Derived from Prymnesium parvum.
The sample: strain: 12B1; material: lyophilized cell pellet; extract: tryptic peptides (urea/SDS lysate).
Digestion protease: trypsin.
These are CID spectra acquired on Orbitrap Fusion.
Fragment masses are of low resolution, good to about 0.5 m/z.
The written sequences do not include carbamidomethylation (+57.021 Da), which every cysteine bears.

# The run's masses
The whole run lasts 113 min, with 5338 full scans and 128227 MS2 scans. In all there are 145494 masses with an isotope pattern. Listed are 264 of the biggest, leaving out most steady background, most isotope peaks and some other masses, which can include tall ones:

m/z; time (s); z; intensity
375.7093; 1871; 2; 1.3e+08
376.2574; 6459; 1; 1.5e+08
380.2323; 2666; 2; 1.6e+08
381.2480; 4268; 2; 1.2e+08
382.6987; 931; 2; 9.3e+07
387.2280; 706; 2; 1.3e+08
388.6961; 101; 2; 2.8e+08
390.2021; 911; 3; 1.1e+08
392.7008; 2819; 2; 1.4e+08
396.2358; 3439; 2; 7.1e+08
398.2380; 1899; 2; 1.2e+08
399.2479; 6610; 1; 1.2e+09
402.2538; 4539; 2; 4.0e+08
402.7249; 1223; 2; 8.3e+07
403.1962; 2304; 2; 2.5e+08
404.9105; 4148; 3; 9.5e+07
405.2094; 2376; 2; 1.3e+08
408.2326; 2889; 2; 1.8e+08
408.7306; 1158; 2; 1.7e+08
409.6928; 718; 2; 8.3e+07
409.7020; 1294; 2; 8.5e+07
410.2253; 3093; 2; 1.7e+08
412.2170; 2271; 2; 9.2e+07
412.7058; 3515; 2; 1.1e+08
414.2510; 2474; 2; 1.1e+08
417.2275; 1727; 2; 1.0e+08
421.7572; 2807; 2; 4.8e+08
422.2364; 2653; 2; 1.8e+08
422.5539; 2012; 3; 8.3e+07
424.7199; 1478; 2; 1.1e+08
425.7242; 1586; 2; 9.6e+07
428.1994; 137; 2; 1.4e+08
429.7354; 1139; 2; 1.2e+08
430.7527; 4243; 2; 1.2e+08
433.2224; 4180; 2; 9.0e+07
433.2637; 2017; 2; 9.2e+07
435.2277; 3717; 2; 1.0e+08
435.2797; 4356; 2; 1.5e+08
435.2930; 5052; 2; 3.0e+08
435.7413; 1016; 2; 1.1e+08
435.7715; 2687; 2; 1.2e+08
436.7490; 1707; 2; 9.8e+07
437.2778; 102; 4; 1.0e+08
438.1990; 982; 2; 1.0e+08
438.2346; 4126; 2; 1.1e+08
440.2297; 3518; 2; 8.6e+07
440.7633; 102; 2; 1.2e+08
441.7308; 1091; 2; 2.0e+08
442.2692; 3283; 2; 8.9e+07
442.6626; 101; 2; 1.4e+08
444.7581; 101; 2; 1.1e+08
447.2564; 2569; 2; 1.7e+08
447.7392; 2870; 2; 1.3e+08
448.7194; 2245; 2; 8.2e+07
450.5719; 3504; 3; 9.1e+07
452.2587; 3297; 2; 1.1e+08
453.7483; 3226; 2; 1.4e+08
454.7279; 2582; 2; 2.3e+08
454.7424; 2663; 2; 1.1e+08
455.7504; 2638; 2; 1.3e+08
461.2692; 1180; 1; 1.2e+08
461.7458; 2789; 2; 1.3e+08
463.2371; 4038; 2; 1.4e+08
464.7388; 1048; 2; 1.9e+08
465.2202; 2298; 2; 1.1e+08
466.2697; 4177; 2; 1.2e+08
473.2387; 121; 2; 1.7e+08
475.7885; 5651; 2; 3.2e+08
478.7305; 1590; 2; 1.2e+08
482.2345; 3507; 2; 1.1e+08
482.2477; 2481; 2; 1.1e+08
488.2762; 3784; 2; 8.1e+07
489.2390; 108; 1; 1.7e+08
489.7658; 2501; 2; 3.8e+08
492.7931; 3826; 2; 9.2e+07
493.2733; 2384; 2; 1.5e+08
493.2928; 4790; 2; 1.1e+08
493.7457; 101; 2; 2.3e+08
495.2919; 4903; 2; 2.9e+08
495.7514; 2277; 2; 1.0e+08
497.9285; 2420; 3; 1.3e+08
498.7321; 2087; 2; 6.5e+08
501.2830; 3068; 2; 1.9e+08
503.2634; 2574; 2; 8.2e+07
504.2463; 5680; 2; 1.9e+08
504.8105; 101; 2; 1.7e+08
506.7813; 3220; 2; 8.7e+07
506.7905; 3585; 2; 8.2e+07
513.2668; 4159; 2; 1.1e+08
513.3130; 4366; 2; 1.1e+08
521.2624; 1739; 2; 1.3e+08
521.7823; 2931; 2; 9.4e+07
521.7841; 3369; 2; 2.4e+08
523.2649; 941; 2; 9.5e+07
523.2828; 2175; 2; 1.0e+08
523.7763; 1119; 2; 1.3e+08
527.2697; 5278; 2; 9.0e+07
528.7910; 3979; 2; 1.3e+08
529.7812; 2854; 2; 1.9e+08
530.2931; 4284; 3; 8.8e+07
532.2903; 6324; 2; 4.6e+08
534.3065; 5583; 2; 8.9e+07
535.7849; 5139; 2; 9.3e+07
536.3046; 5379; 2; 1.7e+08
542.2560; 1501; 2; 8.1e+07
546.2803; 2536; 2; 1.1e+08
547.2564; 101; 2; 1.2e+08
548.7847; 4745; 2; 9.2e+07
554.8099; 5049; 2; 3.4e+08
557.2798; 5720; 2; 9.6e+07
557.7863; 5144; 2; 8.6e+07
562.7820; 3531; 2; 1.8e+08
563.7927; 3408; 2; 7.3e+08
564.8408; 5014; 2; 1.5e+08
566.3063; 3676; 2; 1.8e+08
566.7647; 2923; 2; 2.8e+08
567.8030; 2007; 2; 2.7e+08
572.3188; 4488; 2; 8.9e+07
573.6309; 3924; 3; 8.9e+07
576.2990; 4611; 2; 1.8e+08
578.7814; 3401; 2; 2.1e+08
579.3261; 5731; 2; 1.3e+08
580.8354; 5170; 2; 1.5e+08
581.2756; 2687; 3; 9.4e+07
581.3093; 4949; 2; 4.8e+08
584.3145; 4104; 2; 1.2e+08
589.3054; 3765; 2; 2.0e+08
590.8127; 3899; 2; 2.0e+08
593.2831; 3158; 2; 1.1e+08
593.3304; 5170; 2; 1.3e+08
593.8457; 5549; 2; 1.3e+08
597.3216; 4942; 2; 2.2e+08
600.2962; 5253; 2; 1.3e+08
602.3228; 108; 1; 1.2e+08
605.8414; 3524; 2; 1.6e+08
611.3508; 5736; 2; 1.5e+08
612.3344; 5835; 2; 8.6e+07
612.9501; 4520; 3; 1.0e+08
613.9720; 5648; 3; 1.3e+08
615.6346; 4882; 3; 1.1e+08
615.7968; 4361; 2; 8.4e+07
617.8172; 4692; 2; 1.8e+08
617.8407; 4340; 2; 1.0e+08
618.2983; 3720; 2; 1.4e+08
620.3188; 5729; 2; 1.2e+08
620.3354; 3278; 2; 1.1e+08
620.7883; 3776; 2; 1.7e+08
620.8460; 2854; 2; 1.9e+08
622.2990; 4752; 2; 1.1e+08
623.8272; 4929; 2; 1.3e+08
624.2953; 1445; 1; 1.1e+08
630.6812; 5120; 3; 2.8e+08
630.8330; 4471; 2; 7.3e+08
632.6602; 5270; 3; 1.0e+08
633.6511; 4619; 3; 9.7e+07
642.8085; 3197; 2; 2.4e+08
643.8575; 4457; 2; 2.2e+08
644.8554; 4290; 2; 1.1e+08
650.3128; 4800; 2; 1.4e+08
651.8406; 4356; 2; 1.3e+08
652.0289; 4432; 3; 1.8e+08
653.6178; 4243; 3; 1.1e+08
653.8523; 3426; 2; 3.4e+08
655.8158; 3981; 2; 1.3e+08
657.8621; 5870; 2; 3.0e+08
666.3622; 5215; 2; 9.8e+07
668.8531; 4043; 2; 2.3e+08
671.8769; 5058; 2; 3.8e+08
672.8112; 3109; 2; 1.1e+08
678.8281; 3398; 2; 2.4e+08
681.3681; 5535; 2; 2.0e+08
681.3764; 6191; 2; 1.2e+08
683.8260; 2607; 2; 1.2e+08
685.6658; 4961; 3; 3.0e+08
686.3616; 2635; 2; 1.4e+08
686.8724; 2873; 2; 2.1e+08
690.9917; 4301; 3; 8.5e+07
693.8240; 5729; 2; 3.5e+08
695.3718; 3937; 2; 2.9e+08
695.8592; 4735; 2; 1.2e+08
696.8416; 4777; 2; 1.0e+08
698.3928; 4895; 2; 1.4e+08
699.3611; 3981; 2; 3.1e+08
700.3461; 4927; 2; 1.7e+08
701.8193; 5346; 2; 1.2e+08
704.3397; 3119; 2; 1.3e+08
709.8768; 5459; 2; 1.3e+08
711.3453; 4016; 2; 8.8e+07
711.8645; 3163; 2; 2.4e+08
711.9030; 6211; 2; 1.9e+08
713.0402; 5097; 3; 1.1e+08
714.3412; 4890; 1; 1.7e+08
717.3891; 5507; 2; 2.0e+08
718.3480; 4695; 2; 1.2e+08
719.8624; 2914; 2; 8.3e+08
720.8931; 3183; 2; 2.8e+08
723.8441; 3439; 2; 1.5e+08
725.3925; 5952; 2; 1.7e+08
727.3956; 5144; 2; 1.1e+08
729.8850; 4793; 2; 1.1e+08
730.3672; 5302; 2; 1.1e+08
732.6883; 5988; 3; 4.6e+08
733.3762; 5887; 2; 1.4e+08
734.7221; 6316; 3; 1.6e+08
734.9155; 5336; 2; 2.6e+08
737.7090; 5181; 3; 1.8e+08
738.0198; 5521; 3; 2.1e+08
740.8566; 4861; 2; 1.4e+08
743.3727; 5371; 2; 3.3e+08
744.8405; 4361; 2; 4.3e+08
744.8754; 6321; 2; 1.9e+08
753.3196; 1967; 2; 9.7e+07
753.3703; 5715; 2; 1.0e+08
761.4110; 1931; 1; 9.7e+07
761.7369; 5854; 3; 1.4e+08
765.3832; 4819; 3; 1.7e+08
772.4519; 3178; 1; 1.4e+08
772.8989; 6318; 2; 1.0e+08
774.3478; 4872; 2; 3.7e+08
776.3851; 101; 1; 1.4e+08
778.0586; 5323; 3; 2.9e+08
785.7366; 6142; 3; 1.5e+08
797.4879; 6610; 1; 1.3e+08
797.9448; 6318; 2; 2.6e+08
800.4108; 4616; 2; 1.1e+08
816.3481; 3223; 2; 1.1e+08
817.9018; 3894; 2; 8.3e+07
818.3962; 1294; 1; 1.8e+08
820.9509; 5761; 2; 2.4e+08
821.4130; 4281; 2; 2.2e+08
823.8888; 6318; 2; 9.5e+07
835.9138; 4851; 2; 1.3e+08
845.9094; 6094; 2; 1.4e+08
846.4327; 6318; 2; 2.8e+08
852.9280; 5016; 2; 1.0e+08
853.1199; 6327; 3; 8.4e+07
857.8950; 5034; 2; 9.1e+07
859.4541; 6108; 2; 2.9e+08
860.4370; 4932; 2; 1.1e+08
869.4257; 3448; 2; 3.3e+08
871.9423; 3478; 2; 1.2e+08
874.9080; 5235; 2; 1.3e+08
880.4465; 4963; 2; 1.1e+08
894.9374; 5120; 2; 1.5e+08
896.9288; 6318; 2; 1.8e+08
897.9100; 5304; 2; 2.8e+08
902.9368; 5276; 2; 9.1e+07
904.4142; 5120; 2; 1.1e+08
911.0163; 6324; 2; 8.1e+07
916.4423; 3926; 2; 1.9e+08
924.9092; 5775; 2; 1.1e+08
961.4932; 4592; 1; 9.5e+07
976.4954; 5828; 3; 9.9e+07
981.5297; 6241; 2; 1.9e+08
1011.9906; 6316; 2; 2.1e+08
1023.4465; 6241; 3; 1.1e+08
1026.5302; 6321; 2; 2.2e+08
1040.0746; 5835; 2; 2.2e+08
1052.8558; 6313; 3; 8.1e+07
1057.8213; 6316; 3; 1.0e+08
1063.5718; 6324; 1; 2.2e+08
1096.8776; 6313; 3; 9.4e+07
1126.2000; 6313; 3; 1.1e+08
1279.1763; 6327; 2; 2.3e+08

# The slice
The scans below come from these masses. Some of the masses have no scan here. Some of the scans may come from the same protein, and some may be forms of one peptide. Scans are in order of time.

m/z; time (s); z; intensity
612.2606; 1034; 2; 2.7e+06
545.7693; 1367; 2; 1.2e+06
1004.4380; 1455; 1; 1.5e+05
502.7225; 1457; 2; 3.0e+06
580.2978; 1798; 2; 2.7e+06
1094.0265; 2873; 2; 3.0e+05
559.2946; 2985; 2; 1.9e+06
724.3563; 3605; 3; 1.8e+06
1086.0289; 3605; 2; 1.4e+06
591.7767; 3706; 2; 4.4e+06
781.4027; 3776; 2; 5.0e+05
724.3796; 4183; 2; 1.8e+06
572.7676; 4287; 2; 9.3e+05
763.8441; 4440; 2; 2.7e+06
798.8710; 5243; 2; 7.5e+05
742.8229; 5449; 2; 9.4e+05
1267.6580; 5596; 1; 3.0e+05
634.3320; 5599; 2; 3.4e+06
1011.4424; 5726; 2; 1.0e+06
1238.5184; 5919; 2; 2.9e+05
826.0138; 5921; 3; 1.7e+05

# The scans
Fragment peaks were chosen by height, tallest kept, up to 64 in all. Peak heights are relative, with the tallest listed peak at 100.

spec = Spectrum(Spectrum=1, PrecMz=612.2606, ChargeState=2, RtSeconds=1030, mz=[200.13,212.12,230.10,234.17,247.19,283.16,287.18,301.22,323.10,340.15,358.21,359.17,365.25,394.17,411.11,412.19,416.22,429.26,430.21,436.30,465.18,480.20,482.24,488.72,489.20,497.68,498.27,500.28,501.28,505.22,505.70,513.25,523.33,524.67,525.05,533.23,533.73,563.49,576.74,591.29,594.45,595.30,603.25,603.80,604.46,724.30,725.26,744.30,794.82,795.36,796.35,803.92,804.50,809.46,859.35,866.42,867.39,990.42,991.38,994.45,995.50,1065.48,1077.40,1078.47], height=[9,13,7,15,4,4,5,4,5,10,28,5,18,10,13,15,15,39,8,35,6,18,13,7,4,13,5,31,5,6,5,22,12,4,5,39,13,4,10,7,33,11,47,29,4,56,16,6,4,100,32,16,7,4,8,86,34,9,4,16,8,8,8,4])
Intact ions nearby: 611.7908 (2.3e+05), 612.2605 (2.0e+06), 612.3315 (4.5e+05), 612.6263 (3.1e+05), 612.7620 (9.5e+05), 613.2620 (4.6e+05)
Best candidate: ASAQAADEDMSK, very high
From: Uncharacterized protein (AB1Y20_017270, A0AB34JK02)
Assignments: 212.12 is b3-H2O; 230.10 is b3; 234.17 is y2; 340.15 is b4-H2O; 358.21 is b4; 359.17 is b4 isotope; 365.25 is y3; 411.11 is b5-H2O; 412.19 is b5-NH3; 429.26 is b5; 430.21 is b5 isotope; 480.20 is y4; 482.24 is b6-H2O; 497.68 is y9^2+; 500.28 is b6; 501.28 is b6 isotope; 533.23 is y10^2+; 576.74 is y11^2+; 591.29 is y5-H2O; 603.25 is precursor-H2O^2+; 724.30 is y6; 725.26 is y6 isotope; 744.30 is b8; 795.36 is y7; 796.35 is y7 isotope; 859.35 is b9; 866.42 is y8; 867.39 is y8 isotope; 990.42 is b10; 991.38 is b10 isotope; 994.45 is y9; 995.50 is y9 isotope; 1065.48 is y10; 1077.40 is b11; 1078.47 is b11 isotope

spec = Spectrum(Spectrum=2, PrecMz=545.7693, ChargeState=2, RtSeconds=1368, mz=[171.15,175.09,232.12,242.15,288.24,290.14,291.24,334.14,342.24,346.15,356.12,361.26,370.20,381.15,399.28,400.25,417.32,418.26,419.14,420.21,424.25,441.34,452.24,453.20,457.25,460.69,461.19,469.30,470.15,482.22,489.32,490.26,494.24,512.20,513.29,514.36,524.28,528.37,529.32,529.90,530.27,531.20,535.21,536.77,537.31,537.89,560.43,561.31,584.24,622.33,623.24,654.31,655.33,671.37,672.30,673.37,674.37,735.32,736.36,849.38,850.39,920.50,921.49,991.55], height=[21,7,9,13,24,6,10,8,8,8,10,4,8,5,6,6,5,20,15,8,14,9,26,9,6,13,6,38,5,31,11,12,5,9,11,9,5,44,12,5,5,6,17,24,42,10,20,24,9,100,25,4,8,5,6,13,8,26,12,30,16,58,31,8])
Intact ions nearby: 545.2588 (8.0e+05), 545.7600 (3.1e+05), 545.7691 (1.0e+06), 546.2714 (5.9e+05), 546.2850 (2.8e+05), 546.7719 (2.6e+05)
Best candidate: VAANLSDESGK, very high
From: 3-ketodihydrosphingosine reductase (AB1Y20_017705, A0AB34JMW5)
Assignments: 171.15 is b2; 242.15 is b3; 291.24 is y3; 356.12 is b4; 420.21 is y4; 441.34 is a5; 452.24 is b5-NH3; 453.20 is b5-NH3 isotope; 460.69 is y9^2+; 469.30 is b5; 470.15 is b5 isotope; 535.21 is y5; 536.77 is precursor-H2O^2+; 622.33 is y6; 623.24 is y6 isotope; 654.31 is b7-NH3; 671.37 is b7; 735.32 is y7; 736.36 is y7 isotope; 849.38 is y8; 850.39 is y8 isotope; 920.50 is y9; 921.49 is y9 isotope; 991.55 is y10

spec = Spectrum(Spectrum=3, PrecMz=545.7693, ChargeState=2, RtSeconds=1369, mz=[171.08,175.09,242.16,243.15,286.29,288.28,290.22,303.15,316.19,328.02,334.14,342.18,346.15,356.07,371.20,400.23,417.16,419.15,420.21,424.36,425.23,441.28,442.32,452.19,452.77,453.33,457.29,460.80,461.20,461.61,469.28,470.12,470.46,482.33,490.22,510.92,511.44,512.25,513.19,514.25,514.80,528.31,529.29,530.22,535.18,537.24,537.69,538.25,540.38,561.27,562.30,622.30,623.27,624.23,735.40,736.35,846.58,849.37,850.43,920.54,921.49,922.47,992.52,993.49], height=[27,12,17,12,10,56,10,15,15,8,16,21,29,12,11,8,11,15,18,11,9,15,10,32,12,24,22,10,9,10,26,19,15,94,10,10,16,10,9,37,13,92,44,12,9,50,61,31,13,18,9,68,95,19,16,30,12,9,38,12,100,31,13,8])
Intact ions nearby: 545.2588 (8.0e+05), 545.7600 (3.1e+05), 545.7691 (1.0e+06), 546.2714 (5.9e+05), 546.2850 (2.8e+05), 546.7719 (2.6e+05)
Same precursor as scan 2 and at about the same time. The peaks in common include that scan's b5, y4, y5, y6, y7, y8, y9 and y9^2+.
Best candidate: VAANLSDESGK, very high
From: 3-ketodihydrosphingosine reductase (AB1Y20_017705, A0AB34JMW5)
Assignments: 171.08 is b2; 242.16 is b3; 356.07 is b4; 420.21 is y4; 460.80 is y9^2+; 469.28 is b5; 535.18 is y5; 537.24 is precursor-H2O^2+; 537.69 is precursor-NH3^2+; 622.30 is y6; 735.40 is y7; 849.37 is y8; 920.54 is y9

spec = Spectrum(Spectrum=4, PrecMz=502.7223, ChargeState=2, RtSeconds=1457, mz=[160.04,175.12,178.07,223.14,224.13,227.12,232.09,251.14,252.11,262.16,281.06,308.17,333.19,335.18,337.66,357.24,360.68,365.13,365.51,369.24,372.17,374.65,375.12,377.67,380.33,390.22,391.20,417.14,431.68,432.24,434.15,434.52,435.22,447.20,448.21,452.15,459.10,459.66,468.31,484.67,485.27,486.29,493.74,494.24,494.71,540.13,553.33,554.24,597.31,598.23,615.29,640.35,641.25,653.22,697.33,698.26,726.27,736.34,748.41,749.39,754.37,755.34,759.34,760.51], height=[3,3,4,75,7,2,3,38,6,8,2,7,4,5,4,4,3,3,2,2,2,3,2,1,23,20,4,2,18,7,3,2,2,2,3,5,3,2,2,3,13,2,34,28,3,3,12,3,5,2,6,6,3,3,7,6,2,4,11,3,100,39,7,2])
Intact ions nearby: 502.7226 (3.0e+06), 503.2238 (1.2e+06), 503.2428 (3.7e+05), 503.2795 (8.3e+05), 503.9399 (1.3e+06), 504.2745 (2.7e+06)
Best candidate: SYGGSYGTGR, very high
From: Uncharacterized protein (AB1Y20_017270, A0AB34JK02)
Assignments: 175.12 is y1; 223.14 is a2; 232.09 is y2; 251.14 is b2; 308.17 is b3; 333.19 is y3; 365.13 is b4; 390.22 is y4; 391.20 is y4 isotope; 434.15 is b5-H2O; 452.15 is b5; 493.74 is precursor-H2O^2+; 553.33 is y5; 554.24 is y5 isotope; 597.31 is b6-H2O; 598.23 is b6-H2O isotope; 615.29 is b6; 640.35 is y6; 641.25 is y6 isotope; 697.33 is y7; 736.34 is y8-H2O; 754.37 is y8; 755.34 is y8 isotope

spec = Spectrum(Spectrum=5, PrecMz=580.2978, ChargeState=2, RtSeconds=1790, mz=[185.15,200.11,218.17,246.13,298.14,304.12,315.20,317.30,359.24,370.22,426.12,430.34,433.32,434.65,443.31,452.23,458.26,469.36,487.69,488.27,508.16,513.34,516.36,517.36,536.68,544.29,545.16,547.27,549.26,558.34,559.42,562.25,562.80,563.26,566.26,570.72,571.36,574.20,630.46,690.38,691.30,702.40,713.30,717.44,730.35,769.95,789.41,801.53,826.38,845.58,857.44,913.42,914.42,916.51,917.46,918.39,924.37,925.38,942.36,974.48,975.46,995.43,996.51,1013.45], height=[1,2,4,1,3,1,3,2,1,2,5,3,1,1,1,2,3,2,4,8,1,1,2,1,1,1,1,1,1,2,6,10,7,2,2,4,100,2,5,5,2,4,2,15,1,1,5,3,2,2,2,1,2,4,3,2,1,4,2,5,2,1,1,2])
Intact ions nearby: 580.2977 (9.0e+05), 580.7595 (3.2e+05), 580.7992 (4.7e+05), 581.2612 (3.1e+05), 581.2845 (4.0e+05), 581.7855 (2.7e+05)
Best candidate: QDAQSAELVAK, very high
From: Uncharacterized protein (AB1Y20_017270, A0AB34JK02)
Assignments: 218.17 is y2; 298.14 is b3-NH3; 315.20 is b3; 317.30 is y3; 426.12 is b4-NH3; 430.34 is y4; 559.42 is y5; 571.36 is precursor-H2O^2+; 630.46 is y6; 702.40 is a7; 713.30 is b7-NH3; 717.44 is y7; 826.38 is b8-NH3; 845.58 is y8; 916.51 is y9; 925.38 is b9-NH3; 1013.45 is b10

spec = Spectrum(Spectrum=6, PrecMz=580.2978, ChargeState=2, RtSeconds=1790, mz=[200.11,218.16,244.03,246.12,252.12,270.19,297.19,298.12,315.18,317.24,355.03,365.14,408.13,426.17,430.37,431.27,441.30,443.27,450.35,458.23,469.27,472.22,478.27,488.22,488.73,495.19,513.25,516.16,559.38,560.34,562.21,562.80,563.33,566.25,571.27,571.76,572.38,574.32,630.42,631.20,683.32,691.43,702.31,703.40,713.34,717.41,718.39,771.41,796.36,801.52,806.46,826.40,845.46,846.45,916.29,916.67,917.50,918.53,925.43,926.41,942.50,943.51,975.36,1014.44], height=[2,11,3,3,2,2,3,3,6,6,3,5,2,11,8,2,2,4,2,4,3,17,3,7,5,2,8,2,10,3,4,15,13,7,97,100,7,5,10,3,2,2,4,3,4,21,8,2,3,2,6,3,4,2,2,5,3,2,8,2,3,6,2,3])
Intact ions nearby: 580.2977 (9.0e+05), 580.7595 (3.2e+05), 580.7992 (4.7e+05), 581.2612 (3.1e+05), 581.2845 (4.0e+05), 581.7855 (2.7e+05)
The same precursor as scan 5 and at about the same time. Recurring here: scan 5's y2, y3, y4, y5, y6, y7, y8 and y9.
Best candidate: QDAQSAELVAK, very high
From: Uncharacterized protein (AB1Y20_017270, A0AB34JK02)
Assignments: 200.11 is y2-H2O; 218.16 is y2; 244.03 is b2; 297.19 is b3-H2O; 298.12 is b3-NH3; 315.18 is b3; 317.24 is y3; 426.17 is b4-NH3; 430.37 is y4; 431.27 is y4 isotope; 443.27 is b4; 513.25 is b5-NH3; 559.38 is y5; 560.34 is y5 isotope; 571.76 is precursor-H2O^2+; 630.42 is y6; 702.31 is a7; 713.34 is b7-NH3; 717.41 is y7; 718.39 is y7 isotope; 826.40 is b8-NH3; 845.46 is y8; 846.45 is y8 isotope; 916.67 is y9; 917.50 is y9 isotope; 925.43 is b9-NH3; 926.41 is b9-NH3 isotope; 942.50 is b9

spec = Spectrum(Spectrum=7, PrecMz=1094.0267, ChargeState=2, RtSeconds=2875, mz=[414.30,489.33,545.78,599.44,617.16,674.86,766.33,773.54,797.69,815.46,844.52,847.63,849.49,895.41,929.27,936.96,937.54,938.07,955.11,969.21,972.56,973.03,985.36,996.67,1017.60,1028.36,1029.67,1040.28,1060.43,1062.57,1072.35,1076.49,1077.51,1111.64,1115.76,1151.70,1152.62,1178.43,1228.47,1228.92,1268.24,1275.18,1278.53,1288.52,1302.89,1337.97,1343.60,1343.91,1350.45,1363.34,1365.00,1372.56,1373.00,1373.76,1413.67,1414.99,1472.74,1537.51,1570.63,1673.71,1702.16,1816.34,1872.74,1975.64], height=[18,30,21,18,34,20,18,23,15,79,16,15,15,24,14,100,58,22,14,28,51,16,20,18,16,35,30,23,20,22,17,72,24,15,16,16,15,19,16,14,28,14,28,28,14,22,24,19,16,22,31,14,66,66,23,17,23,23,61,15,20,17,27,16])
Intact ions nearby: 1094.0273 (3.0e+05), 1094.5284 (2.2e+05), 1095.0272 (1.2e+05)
Best candidate: GSVAPTNM[Oxidation]GGNNVQQVQGGSLR, high
From: Uncharacterized protein (AB1Y20_017270, A0AB34JK02)
Assignments: 414.30 is y4-H2O; 489.33 is y5; 617.16 is y6; 844.52 is y8; 936.96 is y18^2+; 972.56 is y9; 985.36 is b11-NH3; 1343.60 is b14; 1413.67 is y14; 1570.63 is b16; 1872.74 is y18

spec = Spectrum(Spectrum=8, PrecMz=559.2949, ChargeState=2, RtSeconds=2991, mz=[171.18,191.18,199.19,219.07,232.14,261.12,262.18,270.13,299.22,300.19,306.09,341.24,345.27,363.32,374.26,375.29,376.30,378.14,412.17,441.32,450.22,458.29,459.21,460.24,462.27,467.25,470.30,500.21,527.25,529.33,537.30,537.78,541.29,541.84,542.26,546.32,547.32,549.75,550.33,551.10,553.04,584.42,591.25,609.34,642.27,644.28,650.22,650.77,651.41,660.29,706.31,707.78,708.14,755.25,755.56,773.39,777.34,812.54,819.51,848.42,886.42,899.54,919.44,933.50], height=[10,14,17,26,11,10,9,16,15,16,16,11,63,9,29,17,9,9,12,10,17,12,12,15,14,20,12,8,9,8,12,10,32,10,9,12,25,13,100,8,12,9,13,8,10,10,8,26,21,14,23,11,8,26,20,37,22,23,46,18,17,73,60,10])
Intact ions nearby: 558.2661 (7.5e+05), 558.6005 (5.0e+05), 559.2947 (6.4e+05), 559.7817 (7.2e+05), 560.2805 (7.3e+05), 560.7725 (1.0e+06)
Best candidate: FASGPEALPTK, very high
From: 3-ketodihydrosphingosine reductase (AB1Y20_017705, A0AB34JMW5)
Assignments: 191.18 is a2; 219.07 is b2; 306.09 is b3; 345.27 is y3; 363.32 is b4; 441.32 is y4-NH3 or y9-H2O^2+; 458.29 is y4; 460.24 is b5; 529.33 is y5; 550.33 is precursor-H2O^2+; 642.27 is b7-H2O; 660.29 is b7; 755.56 is y7; 773.39 is b8; 812.54 is y8; 899.54 is y9

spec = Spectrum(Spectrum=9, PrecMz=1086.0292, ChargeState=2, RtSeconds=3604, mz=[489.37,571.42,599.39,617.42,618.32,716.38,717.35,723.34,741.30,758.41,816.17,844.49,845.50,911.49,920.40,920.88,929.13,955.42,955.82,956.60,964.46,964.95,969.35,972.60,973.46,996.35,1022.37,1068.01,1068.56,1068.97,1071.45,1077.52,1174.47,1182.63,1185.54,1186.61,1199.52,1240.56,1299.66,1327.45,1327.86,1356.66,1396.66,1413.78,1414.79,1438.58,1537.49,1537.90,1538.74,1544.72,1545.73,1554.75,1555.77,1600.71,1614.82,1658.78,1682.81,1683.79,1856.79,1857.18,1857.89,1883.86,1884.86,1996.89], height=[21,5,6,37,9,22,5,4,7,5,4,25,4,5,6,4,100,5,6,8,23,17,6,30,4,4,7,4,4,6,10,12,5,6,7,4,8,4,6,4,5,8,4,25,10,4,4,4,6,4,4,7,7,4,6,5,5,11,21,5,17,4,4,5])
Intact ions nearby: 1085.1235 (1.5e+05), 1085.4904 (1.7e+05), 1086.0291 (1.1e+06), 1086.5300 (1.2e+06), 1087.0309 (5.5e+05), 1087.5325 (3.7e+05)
Relative to scan 7, the neutral mass is about 15.99 Da lighter. Shared peaks include that scan's y5, y6, y8, y9 and y14. Moved by the same mass, divided by the ion's charge: that scan's b14 to 1327.45, b16 to 1554.75, y18 to 1856.79, y18^2+ to 929.13.
Best candidate: GSVAPTNMGGNNVQQVQGGSLR, very high
From: Uncharacterized protein (AB1Y20_017270, A0AB34JK02)
Assignments: 489.37 is y5; 617.42 is y6; 618.32 is y6 isotope; 716.38 is y7; 717.35 is y7 isotope; 741.30 is b8-NH3; 758.41 is b8; 844.49 is y8; 845.50 is y8 isotope; 929.13 is y18^2+; 964.46 is y19^2+; 969.35 is b11-NH3; 972.60 is y9; 973.46 is y9 isotope; 1071.45 is y10; 1182.63 is b13-NH3; 1185.54 is y11; 1186.61 is y11 isotope; 1199.52 is b13; 1327.45 is b14; 1356.66 is y13; 1396.66 is y14-NH3; 1413.78 is y14; 1414.79 is y14 isotope; 1438.58 is b15-NH3; 1544.72 is y15; 1545.73 is y15 isotope; 1554.75 is b16; 1555.77 is b16 isotope; 1658.78 is y16; 1682.81 is b17; 1856.79 is y18; 1883.86 is b20; 1884.86 is b20 isotope; 1996.89 is b21

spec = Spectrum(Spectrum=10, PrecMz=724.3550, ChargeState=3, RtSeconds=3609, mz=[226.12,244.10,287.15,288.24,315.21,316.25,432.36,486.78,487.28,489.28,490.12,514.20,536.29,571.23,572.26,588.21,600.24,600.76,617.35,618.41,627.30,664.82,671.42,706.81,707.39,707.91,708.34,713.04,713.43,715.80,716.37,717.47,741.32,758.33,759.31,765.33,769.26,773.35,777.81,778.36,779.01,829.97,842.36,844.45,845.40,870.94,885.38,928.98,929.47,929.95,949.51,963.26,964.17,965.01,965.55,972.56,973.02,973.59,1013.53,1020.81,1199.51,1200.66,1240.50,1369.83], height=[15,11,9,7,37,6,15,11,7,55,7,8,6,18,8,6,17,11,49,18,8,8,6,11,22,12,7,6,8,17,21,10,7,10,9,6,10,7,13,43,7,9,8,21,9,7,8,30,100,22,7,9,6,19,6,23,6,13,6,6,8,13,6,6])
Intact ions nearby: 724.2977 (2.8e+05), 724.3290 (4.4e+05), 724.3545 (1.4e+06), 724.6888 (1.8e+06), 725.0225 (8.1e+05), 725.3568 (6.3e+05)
Same neutral mass as scan 9, in a different charge state and at about the same time. The peaks in common include that scan's b8, b13, y5, y6, y7, y8, y9 and y18^2+.
Best candidate: GSVAPTNMGGNNVQQVQGGSLR, very high
From: Uncharacterized protein (AB1Y20_017270, A0AB34JK02)
Assignments: 226.12 is b3-H2O; 244.10 is b3; 287.15 is a4; 315.21 is b4; 432.36 is y4; 486.78 is y9^2+; 489.28 is y5; 490.12 is y5 isotope; 536.29 is y10^2+; 600.76 is b13^2+; 617.35 is y6; 618.41 is y6 isotope; 627.30 is b7; 707.39 is y14^2+; 716.37 is y7; 717.47 is y7 isotope; 741.32 is b8-NH3; 758.33 is b8; 773.35 is y15^2+; 778.36 is b16^2+; 829.97 is y16^2+; 844.45 is y8; 845.40 is y8 isotope; 928.98 is y18^2+; 972.56 is y9; 1199.51 is b13

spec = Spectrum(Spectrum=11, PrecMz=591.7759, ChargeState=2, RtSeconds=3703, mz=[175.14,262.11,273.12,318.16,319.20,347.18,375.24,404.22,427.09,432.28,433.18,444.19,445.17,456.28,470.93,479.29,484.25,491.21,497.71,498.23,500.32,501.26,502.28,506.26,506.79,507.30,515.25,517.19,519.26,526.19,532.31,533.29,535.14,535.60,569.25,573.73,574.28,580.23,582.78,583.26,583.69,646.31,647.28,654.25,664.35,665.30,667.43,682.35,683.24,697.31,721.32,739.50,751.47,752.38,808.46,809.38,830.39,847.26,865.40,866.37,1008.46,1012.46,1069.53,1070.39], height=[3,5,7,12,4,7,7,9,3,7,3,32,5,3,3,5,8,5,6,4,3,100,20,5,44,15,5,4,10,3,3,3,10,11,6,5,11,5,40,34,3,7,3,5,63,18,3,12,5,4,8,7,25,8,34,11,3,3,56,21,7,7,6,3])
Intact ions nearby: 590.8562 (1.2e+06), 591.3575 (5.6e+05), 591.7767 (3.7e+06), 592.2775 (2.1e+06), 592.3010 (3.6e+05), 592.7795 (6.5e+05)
Best candidate: LGFGGSYGPGDR, very high
From: Uncharacterized protein (AB1Y20_017270, A0AB34JK02)
Assignments: 175.14 is y1; 273.12 is y2-NH3; 318.16 is b3; 375.24 is b4; 404.22 is a5; 432.28 is b5; 444.19 is y4; 445.17 is y4 isotope; 484.25 is y5-NH3; 501.26 is y5; 502.28 is y5 isotope; 506.79 is y10^2+; 519.26 is b6; 535.60 is y11^2+; 582.78 is precursor-H2O^2+; 646.31 is y6-H2O; 664.35 is y6; 665.30 is y6 isotope; 682.35 is b7; 683.24 is b7 isotope; 721.32 is b8-H2O; 739.50 is b8; 751.47 is y7; 752.38 is y7 isotope; 808.46 is y8; 809.38 is y8 isotope; 865.40 is y9; 866.37 is y9 isotope; 1008.46 is b11; 1012.46 is y10; 1069.53 is y11; 1070.39 is y11 isotope

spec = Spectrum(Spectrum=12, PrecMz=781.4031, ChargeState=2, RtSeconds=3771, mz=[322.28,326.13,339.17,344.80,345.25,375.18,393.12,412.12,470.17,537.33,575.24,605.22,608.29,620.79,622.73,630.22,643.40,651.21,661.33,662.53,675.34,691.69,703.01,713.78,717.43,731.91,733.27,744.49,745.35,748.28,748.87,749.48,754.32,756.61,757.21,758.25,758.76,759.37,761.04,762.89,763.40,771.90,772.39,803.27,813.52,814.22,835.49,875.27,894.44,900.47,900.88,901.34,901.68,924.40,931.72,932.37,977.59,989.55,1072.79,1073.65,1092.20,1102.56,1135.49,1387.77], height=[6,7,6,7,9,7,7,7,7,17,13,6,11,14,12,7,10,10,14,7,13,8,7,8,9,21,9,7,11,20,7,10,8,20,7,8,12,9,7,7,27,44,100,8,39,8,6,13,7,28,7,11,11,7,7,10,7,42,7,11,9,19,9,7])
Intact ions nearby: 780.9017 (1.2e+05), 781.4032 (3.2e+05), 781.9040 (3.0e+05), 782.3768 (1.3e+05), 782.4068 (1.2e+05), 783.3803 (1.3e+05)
Best candidate: VM[Oxidation]LETASGPNTVAVR as its M+1 isotope, moderate
From: Uncharacterized protein (AB1Y20_017270, A0AB34JK02), if the peptide is right
Assignments: 345.25 is y3; 643.40 is b6-H2O; 661.33 is b6; 662.53 is b6 isotope; 748.28 is b7; 772.39 is precursor-H2O^2+; 813.52 is y8; 900.47 is y9

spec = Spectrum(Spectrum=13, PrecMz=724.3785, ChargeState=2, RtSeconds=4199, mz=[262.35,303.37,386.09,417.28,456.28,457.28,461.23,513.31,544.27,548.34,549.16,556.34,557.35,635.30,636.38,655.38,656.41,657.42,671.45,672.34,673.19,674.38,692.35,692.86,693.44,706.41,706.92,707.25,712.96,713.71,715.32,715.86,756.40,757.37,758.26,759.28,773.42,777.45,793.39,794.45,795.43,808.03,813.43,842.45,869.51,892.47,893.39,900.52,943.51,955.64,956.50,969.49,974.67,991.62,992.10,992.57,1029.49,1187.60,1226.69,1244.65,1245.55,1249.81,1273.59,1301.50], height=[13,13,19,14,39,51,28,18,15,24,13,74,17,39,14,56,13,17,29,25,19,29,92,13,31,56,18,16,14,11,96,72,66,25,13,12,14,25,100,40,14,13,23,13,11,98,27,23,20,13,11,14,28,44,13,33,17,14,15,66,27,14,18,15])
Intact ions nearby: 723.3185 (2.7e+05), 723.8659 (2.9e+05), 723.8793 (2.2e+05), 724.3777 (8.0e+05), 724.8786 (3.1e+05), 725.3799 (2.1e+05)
Best candidate: AQWAVVTGSSSGIGK, very high
From: 3-ketodihydrosphingosine reductase (AB1Y20_017705, A0AB34JMW5)
Assignments: 386.09 is b3; 457.28 is b4; 461.23 is y5; 548.34 is y6; 556.34 is b5; 557.35 is b5 isotope; 635.30 is y7; 636.38 is y7 isotope; 655.38 is b6; 656.41 is b6 isotope; 674.38 is y8-H2O; 692.35 is y8; 715.32 is precursor-H2O^2+; 756.40 is b7; 757.37 is b7 isotope; 793.39 is y9; 794.45 is y9 isotope; 813.43 is b8; 892.47 is y10; 893.39 is y10 isotope; 900.52 is b9; 969.49 is b10-H2O; 991.62 is y11; 1226.69 is b13-H2O; 1244.65 is b13; 1245.55 is b13 isotope; 1301.50 is b14

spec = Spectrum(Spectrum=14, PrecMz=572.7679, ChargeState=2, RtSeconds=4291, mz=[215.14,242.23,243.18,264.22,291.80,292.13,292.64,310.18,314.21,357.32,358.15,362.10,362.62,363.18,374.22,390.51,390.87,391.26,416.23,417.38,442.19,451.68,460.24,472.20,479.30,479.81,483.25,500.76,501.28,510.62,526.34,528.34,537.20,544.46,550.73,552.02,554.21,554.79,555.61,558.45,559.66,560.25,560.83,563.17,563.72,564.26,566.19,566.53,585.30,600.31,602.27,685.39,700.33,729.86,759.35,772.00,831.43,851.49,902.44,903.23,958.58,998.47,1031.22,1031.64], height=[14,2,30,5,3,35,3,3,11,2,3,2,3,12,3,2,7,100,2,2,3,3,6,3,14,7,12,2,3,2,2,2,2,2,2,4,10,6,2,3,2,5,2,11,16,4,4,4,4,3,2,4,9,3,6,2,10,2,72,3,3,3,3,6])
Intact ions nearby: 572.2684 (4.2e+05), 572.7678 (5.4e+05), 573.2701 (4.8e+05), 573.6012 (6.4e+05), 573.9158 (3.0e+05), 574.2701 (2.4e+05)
Best candidate: IEAMDQFYK, very high
From: 3-ketodihydrosphingosine reductase (AB1Y20_017705, A0AB34JMW5)
Assignments: 215.14 is a2; 243.18 is b2; 292.13 is y2-H2O; 310.18 is y2; 314.21 is b3; 560.25 is b5; 563.72 is precursor-H2O^2+; 585.30 is y4; 700.33 is y5; 831.43 is y6; 902.44 is y7; 998.47 is b8

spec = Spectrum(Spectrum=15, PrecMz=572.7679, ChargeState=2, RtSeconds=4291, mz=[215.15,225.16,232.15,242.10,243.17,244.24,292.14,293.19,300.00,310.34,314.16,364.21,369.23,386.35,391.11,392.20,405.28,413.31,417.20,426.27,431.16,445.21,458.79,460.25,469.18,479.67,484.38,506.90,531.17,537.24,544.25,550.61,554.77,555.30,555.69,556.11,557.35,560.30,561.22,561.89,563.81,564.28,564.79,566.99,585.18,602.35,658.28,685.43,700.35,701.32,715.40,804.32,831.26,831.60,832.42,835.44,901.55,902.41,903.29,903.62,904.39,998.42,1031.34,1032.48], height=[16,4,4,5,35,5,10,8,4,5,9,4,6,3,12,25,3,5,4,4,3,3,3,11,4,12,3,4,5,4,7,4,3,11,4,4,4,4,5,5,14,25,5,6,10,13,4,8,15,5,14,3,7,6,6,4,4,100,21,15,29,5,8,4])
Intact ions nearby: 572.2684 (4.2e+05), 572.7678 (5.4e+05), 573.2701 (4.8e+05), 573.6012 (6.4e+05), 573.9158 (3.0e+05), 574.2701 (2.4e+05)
Same precursor as scan 14 and at about the same time. The peaks in common include that scan's b2, b3, b5, b8, y4, y5, y6 and y7.
Best candidate: IEAMDQFYK, very high
From: 3-ketodihydrosphingosine reductase (AB1Y20_017705, A0AB34JMW5)
Assignments: 215.15 is a2; 225.16 is b2-H2O; 243.17 is b2; 292.14 is y2-H2O; 314.16 is b3; 417.20 is a4; 445.21 is b4; 560.30 is b5; 563.81 is precursor-H2O^2+; 585.18 is y4; 700.35 is y5; 701.32 is y5 isotope; 831.26 is y6; 835.44 is b7; 902.41 is y7; 903.29 is y7 isotope; 998.42 is b8; 1031.34 is y8; 1032.48 is y8 isotope

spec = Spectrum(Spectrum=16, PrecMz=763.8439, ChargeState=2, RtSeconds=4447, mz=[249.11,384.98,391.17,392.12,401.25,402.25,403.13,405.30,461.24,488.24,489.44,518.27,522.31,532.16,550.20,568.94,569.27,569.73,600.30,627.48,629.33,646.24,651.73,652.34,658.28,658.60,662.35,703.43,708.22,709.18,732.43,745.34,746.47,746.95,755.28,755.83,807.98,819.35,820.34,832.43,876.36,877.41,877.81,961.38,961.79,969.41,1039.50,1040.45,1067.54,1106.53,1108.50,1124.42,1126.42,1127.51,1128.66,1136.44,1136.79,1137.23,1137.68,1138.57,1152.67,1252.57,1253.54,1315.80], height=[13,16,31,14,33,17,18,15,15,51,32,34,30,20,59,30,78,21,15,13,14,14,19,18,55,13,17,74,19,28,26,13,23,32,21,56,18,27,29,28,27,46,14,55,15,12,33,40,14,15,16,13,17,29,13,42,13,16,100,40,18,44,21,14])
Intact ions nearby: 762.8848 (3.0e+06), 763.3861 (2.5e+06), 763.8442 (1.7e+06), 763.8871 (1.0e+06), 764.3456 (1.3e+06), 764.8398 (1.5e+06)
Best candidate: GFADPYGPYASPER, high
From: Uncharacterized protein (AB1Y20_017270, A0AB34JK02)
Assignments: 391.17 is b4; 401.25 is y3; 488.24 is y4 or b5; 569.27 is y10^2+; 708.22 is b7; 755.83 is precursor-NH3^2+; 819.35 is y7; 876.36 is y8; 1039.50 is y9; 1108.50 is b11-H2O; 1126.42 is b11; 1136.44 is y10

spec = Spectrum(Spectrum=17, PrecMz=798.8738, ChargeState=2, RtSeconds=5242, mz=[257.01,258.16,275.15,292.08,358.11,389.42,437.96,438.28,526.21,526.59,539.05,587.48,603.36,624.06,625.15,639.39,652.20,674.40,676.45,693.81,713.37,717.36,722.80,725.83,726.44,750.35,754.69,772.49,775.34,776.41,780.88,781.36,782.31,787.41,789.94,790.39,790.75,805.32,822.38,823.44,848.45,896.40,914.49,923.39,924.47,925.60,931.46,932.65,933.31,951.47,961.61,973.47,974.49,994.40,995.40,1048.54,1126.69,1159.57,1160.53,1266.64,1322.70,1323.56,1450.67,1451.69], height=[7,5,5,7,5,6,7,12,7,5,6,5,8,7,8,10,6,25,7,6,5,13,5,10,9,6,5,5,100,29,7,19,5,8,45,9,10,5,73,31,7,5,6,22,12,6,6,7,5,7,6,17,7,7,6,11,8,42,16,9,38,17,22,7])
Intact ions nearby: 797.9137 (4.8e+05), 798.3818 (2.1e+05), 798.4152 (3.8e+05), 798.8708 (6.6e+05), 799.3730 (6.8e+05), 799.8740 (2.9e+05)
Best candidate: RSPFDATPTWYQQ, very high
From: Uncharacterized protein (AB1Y20_017270, A0AB34JK02)
Assignments: 275.15 is y2; 438.28 is y3; 603.36 is b5; 674.40 is b6; 725.83 is b12^2+; 775.34 is b7; 776.41 is b7 isotope; 789.94 is precursor-H2O^2+; 805.32 is y6-NH3; 822.38 is y6; 823.44 is y6 isotope; 923.39 is y7; 924.47 is y7 isotope; 973.47 is b9; 974.49 is b9 isotope; 994.40 is y8; 1159.57 is b10; 1160.53 is b10 isotope; 1322.70 is b11; 1323.56 is b11 isotope; 1450.67 is b12; 1451.69 is b12 isotope

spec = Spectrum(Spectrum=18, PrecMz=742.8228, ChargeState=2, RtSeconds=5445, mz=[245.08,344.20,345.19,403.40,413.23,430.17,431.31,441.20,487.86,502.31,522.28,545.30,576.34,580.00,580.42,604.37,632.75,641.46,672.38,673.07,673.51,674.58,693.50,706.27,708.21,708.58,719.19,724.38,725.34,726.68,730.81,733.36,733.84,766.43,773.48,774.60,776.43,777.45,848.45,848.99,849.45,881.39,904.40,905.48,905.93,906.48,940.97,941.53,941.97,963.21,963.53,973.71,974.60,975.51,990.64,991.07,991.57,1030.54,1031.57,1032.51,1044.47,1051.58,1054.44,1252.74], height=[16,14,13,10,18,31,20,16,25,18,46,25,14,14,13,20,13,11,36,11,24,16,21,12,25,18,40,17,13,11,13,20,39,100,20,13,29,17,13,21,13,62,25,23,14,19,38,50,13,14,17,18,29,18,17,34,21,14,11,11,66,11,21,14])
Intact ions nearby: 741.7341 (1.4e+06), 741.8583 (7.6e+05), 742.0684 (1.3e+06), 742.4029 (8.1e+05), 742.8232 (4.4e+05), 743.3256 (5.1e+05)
Best candidate: GYGYYDPFPYSR, high
From: Uncharacterized protein (AB1Y20_017270, A0AB34JK02)
Assignments: 245.08 is y2-NH3; 413.23 is a4; 441.20 is b4; 522.28 is y4; 576.34 is a5; 604.37 is b5 or y9^2+; 632.75 is y10^2+; 719.19 is b6; 733.84 is precursor-H2O^2+; 766.43 is y6; 881.39 is y7; 963.53 is b8; 1044.47 is y8

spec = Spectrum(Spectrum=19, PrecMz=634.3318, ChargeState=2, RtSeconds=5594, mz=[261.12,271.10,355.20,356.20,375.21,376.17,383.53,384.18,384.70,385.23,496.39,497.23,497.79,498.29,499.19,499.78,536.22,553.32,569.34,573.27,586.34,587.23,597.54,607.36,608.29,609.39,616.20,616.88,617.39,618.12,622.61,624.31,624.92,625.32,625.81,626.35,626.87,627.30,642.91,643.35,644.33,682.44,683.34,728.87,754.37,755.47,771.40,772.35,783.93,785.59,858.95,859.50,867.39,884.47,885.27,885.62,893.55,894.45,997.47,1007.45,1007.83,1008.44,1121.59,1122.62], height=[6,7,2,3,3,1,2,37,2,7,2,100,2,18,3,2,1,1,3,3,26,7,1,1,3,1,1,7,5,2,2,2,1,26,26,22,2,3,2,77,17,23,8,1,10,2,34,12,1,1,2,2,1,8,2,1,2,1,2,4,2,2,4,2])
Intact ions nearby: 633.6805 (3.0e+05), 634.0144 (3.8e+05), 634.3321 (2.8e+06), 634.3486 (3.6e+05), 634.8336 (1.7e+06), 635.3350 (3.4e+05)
Best candidate: [Formyl]-IELLQGPNNNK, high
From: Uncharacterized protein (AB1Y20_017270, A0AB34JK02)
Assignments: 261.12 is y2; 271.10 is b2; 356.20 is a3; 375.21 is y3; 384.18 is b3; 497.23 is b4; 569.34 is y5-NH3; 586.34 is y5; 587.23 is y5 isotope; 608.29 is b5-NH3; 609.39 is b5-NH3 isotope; 643.35 is y6; 644.33 is y6 isotope; 682.44 is b6; 683.34 is b6 isotope; 754.37 is y7-NH3; 755.47 is y7-NH3 isotope; 771.40 is y7; 772.35 is y7 isotope; 884.47 is y8; 1007.45 is b9; 1121.59 is b10; 1122.62 is b10 isotope

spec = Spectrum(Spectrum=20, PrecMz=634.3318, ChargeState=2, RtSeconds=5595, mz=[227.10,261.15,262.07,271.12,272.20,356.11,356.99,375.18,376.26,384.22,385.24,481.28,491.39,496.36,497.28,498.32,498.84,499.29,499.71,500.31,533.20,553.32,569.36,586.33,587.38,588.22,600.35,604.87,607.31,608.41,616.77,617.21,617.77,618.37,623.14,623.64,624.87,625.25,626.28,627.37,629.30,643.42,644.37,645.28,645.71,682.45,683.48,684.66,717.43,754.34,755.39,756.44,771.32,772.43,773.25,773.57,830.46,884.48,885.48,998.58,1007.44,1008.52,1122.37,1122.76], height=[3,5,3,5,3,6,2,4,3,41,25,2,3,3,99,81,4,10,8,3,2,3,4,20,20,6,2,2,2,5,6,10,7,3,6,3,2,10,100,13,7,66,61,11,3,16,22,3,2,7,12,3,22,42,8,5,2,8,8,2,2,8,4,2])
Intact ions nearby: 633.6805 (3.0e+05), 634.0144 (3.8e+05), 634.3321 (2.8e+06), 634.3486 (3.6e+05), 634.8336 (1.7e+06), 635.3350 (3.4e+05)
The same precursor as scan 19 and at about the same time. Recurring here: that scan's b6, b9, y2, y3, y5, y6, y7 and y8.
Best candidate: [Formyl]-IELLQGPNNNK, high
From: Uncharacterized protein (AB1Y20_017270, A0AB34JK02)
Assignments: 261.15 is y2; 271.12 is b2; 375.18 is y3; 384.22 is b3; 497.28 is b4; 499.71 is y9^2+; 569.36 is y5-NH3; 586.33 is y5; 607.31 is b5-H2O; 608.41 is b5-NH3; 643.42 is y6; 682.45 is b6; 754.34 is y7-NH3; 771.32 is y7; 884.48 is y8; 1007.44 is b9

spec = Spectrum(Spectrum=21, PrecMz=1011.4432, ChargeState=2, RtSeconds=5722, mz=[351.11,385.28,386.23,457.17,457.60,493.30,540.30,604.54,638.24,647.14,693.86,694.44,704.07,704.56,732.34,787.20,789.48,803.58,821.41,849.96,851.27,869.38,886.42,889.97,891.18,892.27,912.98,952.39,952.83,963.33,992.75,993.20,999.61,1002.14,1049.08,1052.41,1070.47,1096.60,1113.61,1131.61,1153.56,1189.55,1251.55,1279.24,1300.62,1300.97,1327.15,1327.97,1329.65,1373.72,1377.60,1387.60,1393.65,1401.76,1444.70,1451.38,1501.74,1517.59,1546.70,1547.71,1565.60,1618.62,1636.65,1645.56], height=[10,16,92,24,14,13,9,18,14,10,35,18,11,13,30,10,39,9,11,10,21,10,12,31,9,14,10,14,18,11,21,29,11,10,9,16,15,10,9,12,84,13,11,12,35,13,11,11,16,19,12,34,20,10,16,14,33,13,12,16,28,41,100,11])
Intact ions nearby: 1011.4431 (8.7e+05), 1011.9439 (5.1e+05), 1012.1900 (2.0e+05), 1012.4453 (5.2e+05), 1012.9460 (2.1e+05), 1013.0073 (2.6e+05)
Best candidate: GWGGYGGSFGGSYGGAFAPGGR, very high
From: Uncharacterized protein (AB1Y20_017270, A0AB34JK02)
Assignments: 386.23 is y4; 457.17 is y5; 493.30 is a5; 604.54 is y6; 694.44 is y15^2+ or a8; 732.34 is y8; 789.48 is y9; 851.27 is b9-H2O; 869.38 is b9; 889.97 is y20^2+; 952.39 is y10; 1052.41 is b12-H2O; 1070.47 is b12; 1096.60 is y12; 1153.56 is y13; 1300.62 is y14; 1329.65 is b15-H2O; 1387.60 is y15; 1444.70 is y16; 1501.74 is y17; 1547.71 is b17-H2O; 1565.60 is b17; 1618.62 is b18-H2O; 1636.65 is b18

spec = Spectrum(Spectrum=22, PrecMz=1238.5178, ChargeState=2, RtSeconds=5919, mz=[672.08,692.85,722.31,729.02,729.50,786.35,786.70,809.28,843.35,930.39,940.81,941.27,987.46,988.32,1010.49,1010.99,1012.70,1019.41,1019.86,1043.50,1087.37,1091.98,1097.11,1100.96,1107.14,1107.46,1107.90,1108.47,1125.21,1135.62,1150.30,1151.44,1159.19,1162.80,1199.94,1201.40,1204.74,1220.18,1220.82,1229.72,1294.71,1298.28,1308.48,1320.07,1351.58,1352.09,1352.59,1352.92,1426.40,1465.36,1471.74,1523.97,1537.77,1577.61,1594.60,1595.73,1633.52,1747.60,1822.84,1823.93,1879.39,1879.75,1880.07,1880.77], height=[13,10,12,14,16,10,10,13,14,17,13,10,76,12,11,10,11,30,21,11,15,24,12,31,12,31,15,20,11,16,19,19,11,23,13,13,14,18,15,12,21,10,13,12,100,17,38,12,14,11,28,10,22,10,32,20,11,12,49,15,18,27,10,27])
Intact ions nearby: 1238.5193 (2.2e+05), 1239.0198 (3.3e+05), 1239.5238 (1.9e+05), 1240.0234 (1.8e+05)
Best candidate: GFAYGTGPMGWGGSYGSGGGYGYGGR, very high
From: Uncharacterized protein (AB1Y20_017270, A0AB34JK02)
Assignments: 672.08 is y6; 729.50 is y7; 786.35 is y8; 843.35 is y9; 930.39 is y10; 987.46 is y11; 988.32 is y11 isotope; 1019.41 is y22^2+; 1100.96 is y23^2+; 1107.46 is b11-H2O; 1150.30 is y12; 1229.72 is precursor-H2O^2+; 1294.71 is y14; 1308.48 is b14-H2O; 1351.58 is y15; 1471.74 is b15-H2O; 1537.77 is y16; 1577.61 is y17-NH3; 1594.60 is y17; 1595.73 is y17 isotope; 1633.52 is b17; 1747.60 is b19; 1822.84 is y19; 1823.93 is y19 isotope; 1879.75 is y20

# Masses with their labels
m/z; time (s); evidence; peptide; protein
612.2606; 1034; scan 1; ASAQAADEDMSK; Uncharacterized protein (A0AB34JK02)
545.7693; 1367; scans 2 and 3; VAANLSDESGK; 3-ketodihydrosphingosine reductase (A0AB34JMW5)
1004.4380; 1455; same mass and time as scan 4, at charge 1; SYGGSYGTGR; Uncharacterized protein (A0AB34JK02)
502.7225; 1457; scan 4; SYGGSYGTGR; Uncharacterized protein (A0AB34JK02)
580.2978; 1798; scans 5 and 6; QDAQSAELVAK; Uncharacterized protein (A0AB34JK02)
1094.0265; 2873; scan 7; GSVAPTNM[Oxidation]GGNNVQQVQGGSLR; Uncharacterized protein (A0AB34JK02)
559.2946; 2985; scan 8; FASGPEALPTK; 3-ketodihydrosphingosine reductase (A0AB34JMW5)
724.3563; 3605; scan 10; GSVAPTNMGGNNVQQVQGGSLR; Uncharacterized protein (A0AB34JK02)
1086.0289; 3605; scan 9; GSVAPTNMGGNNVQQVQGGSLR; Uncharacterized protein (A0AB34JK02)
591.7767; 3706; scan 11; LGFGGSYGPGDR; Uncharacterized protein (A0AB34JK02)
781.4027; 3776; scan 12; VM[Oxidation]LETASGPNTVAVR as its M+1 isotope (uncertain); Uncharacterized protein (A0AB34JK02), if the peptide is right
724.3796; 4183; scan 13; AQWAVVTGSSSGIGK; 3-ketodihydrosphingosine reductase (A0AB34JMW5)
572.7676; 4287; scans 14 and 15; IEAMDQFYK; 3-ketodihydrosphingosine reductase (A0AB34JMW5)
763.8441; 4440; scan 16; GFADPYGPYASPER; Uncharacterized protein (A0AB34JK02)
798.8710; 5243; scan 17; RSPFDATPTWYQQ; Uncharacterized protein (A0AB34JK02)
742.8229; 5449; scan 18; GYGYYDPFPYSR; Uncharacterized protein (A0AB34JK02)
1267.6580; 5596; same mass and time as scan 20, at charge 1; [Formyl]-IELLQGPNNNK; Uncharacterized protein (A0AB34JK02)
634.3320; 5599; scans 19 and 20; [Formyl]-IELLQGPNNNK; Uncharacterized protein (A0AB34JK02)
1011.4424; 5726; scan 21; GWGGYGGSFGGSYGGAFAPGGR; Uncharacterized protein (A0AB34JK02)
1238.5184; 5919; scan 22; GFAYGTGPMGWGGSYGSGGGYGYGGR; Uncharacterized protein (A0AB34JK02)
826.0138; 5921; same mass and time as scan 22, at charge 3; GFAYGTGPMGWGGSYGSGGGYGYGGR; Uncharacterized protein (A0AB34JK02)

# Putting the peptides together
- Scans 1, 4, 5, 6, 7, 9, 10, 11, 16, 17, 18, 19, 20, 21 and 22: 11 peptides of Uncharacterized protein (AB1Y20_017270, A0AB34JK02). These scans cover residues 46-67, 199-209, 298-319, 330-355, 369-390, 424-437, 473-484, 489-499, 549-560 and 588-600 of its 600 residues. Scan 12 may belong here too.
- Scans 2, 3, 8, 13, 14 and 15: 4 peptides of 3-ketodihydrosphingosine reductase (AB1Y20_017705, A0AB34JMW5). These scans cover residues 44-58, 100-110 and 246-265 of its 323 residues.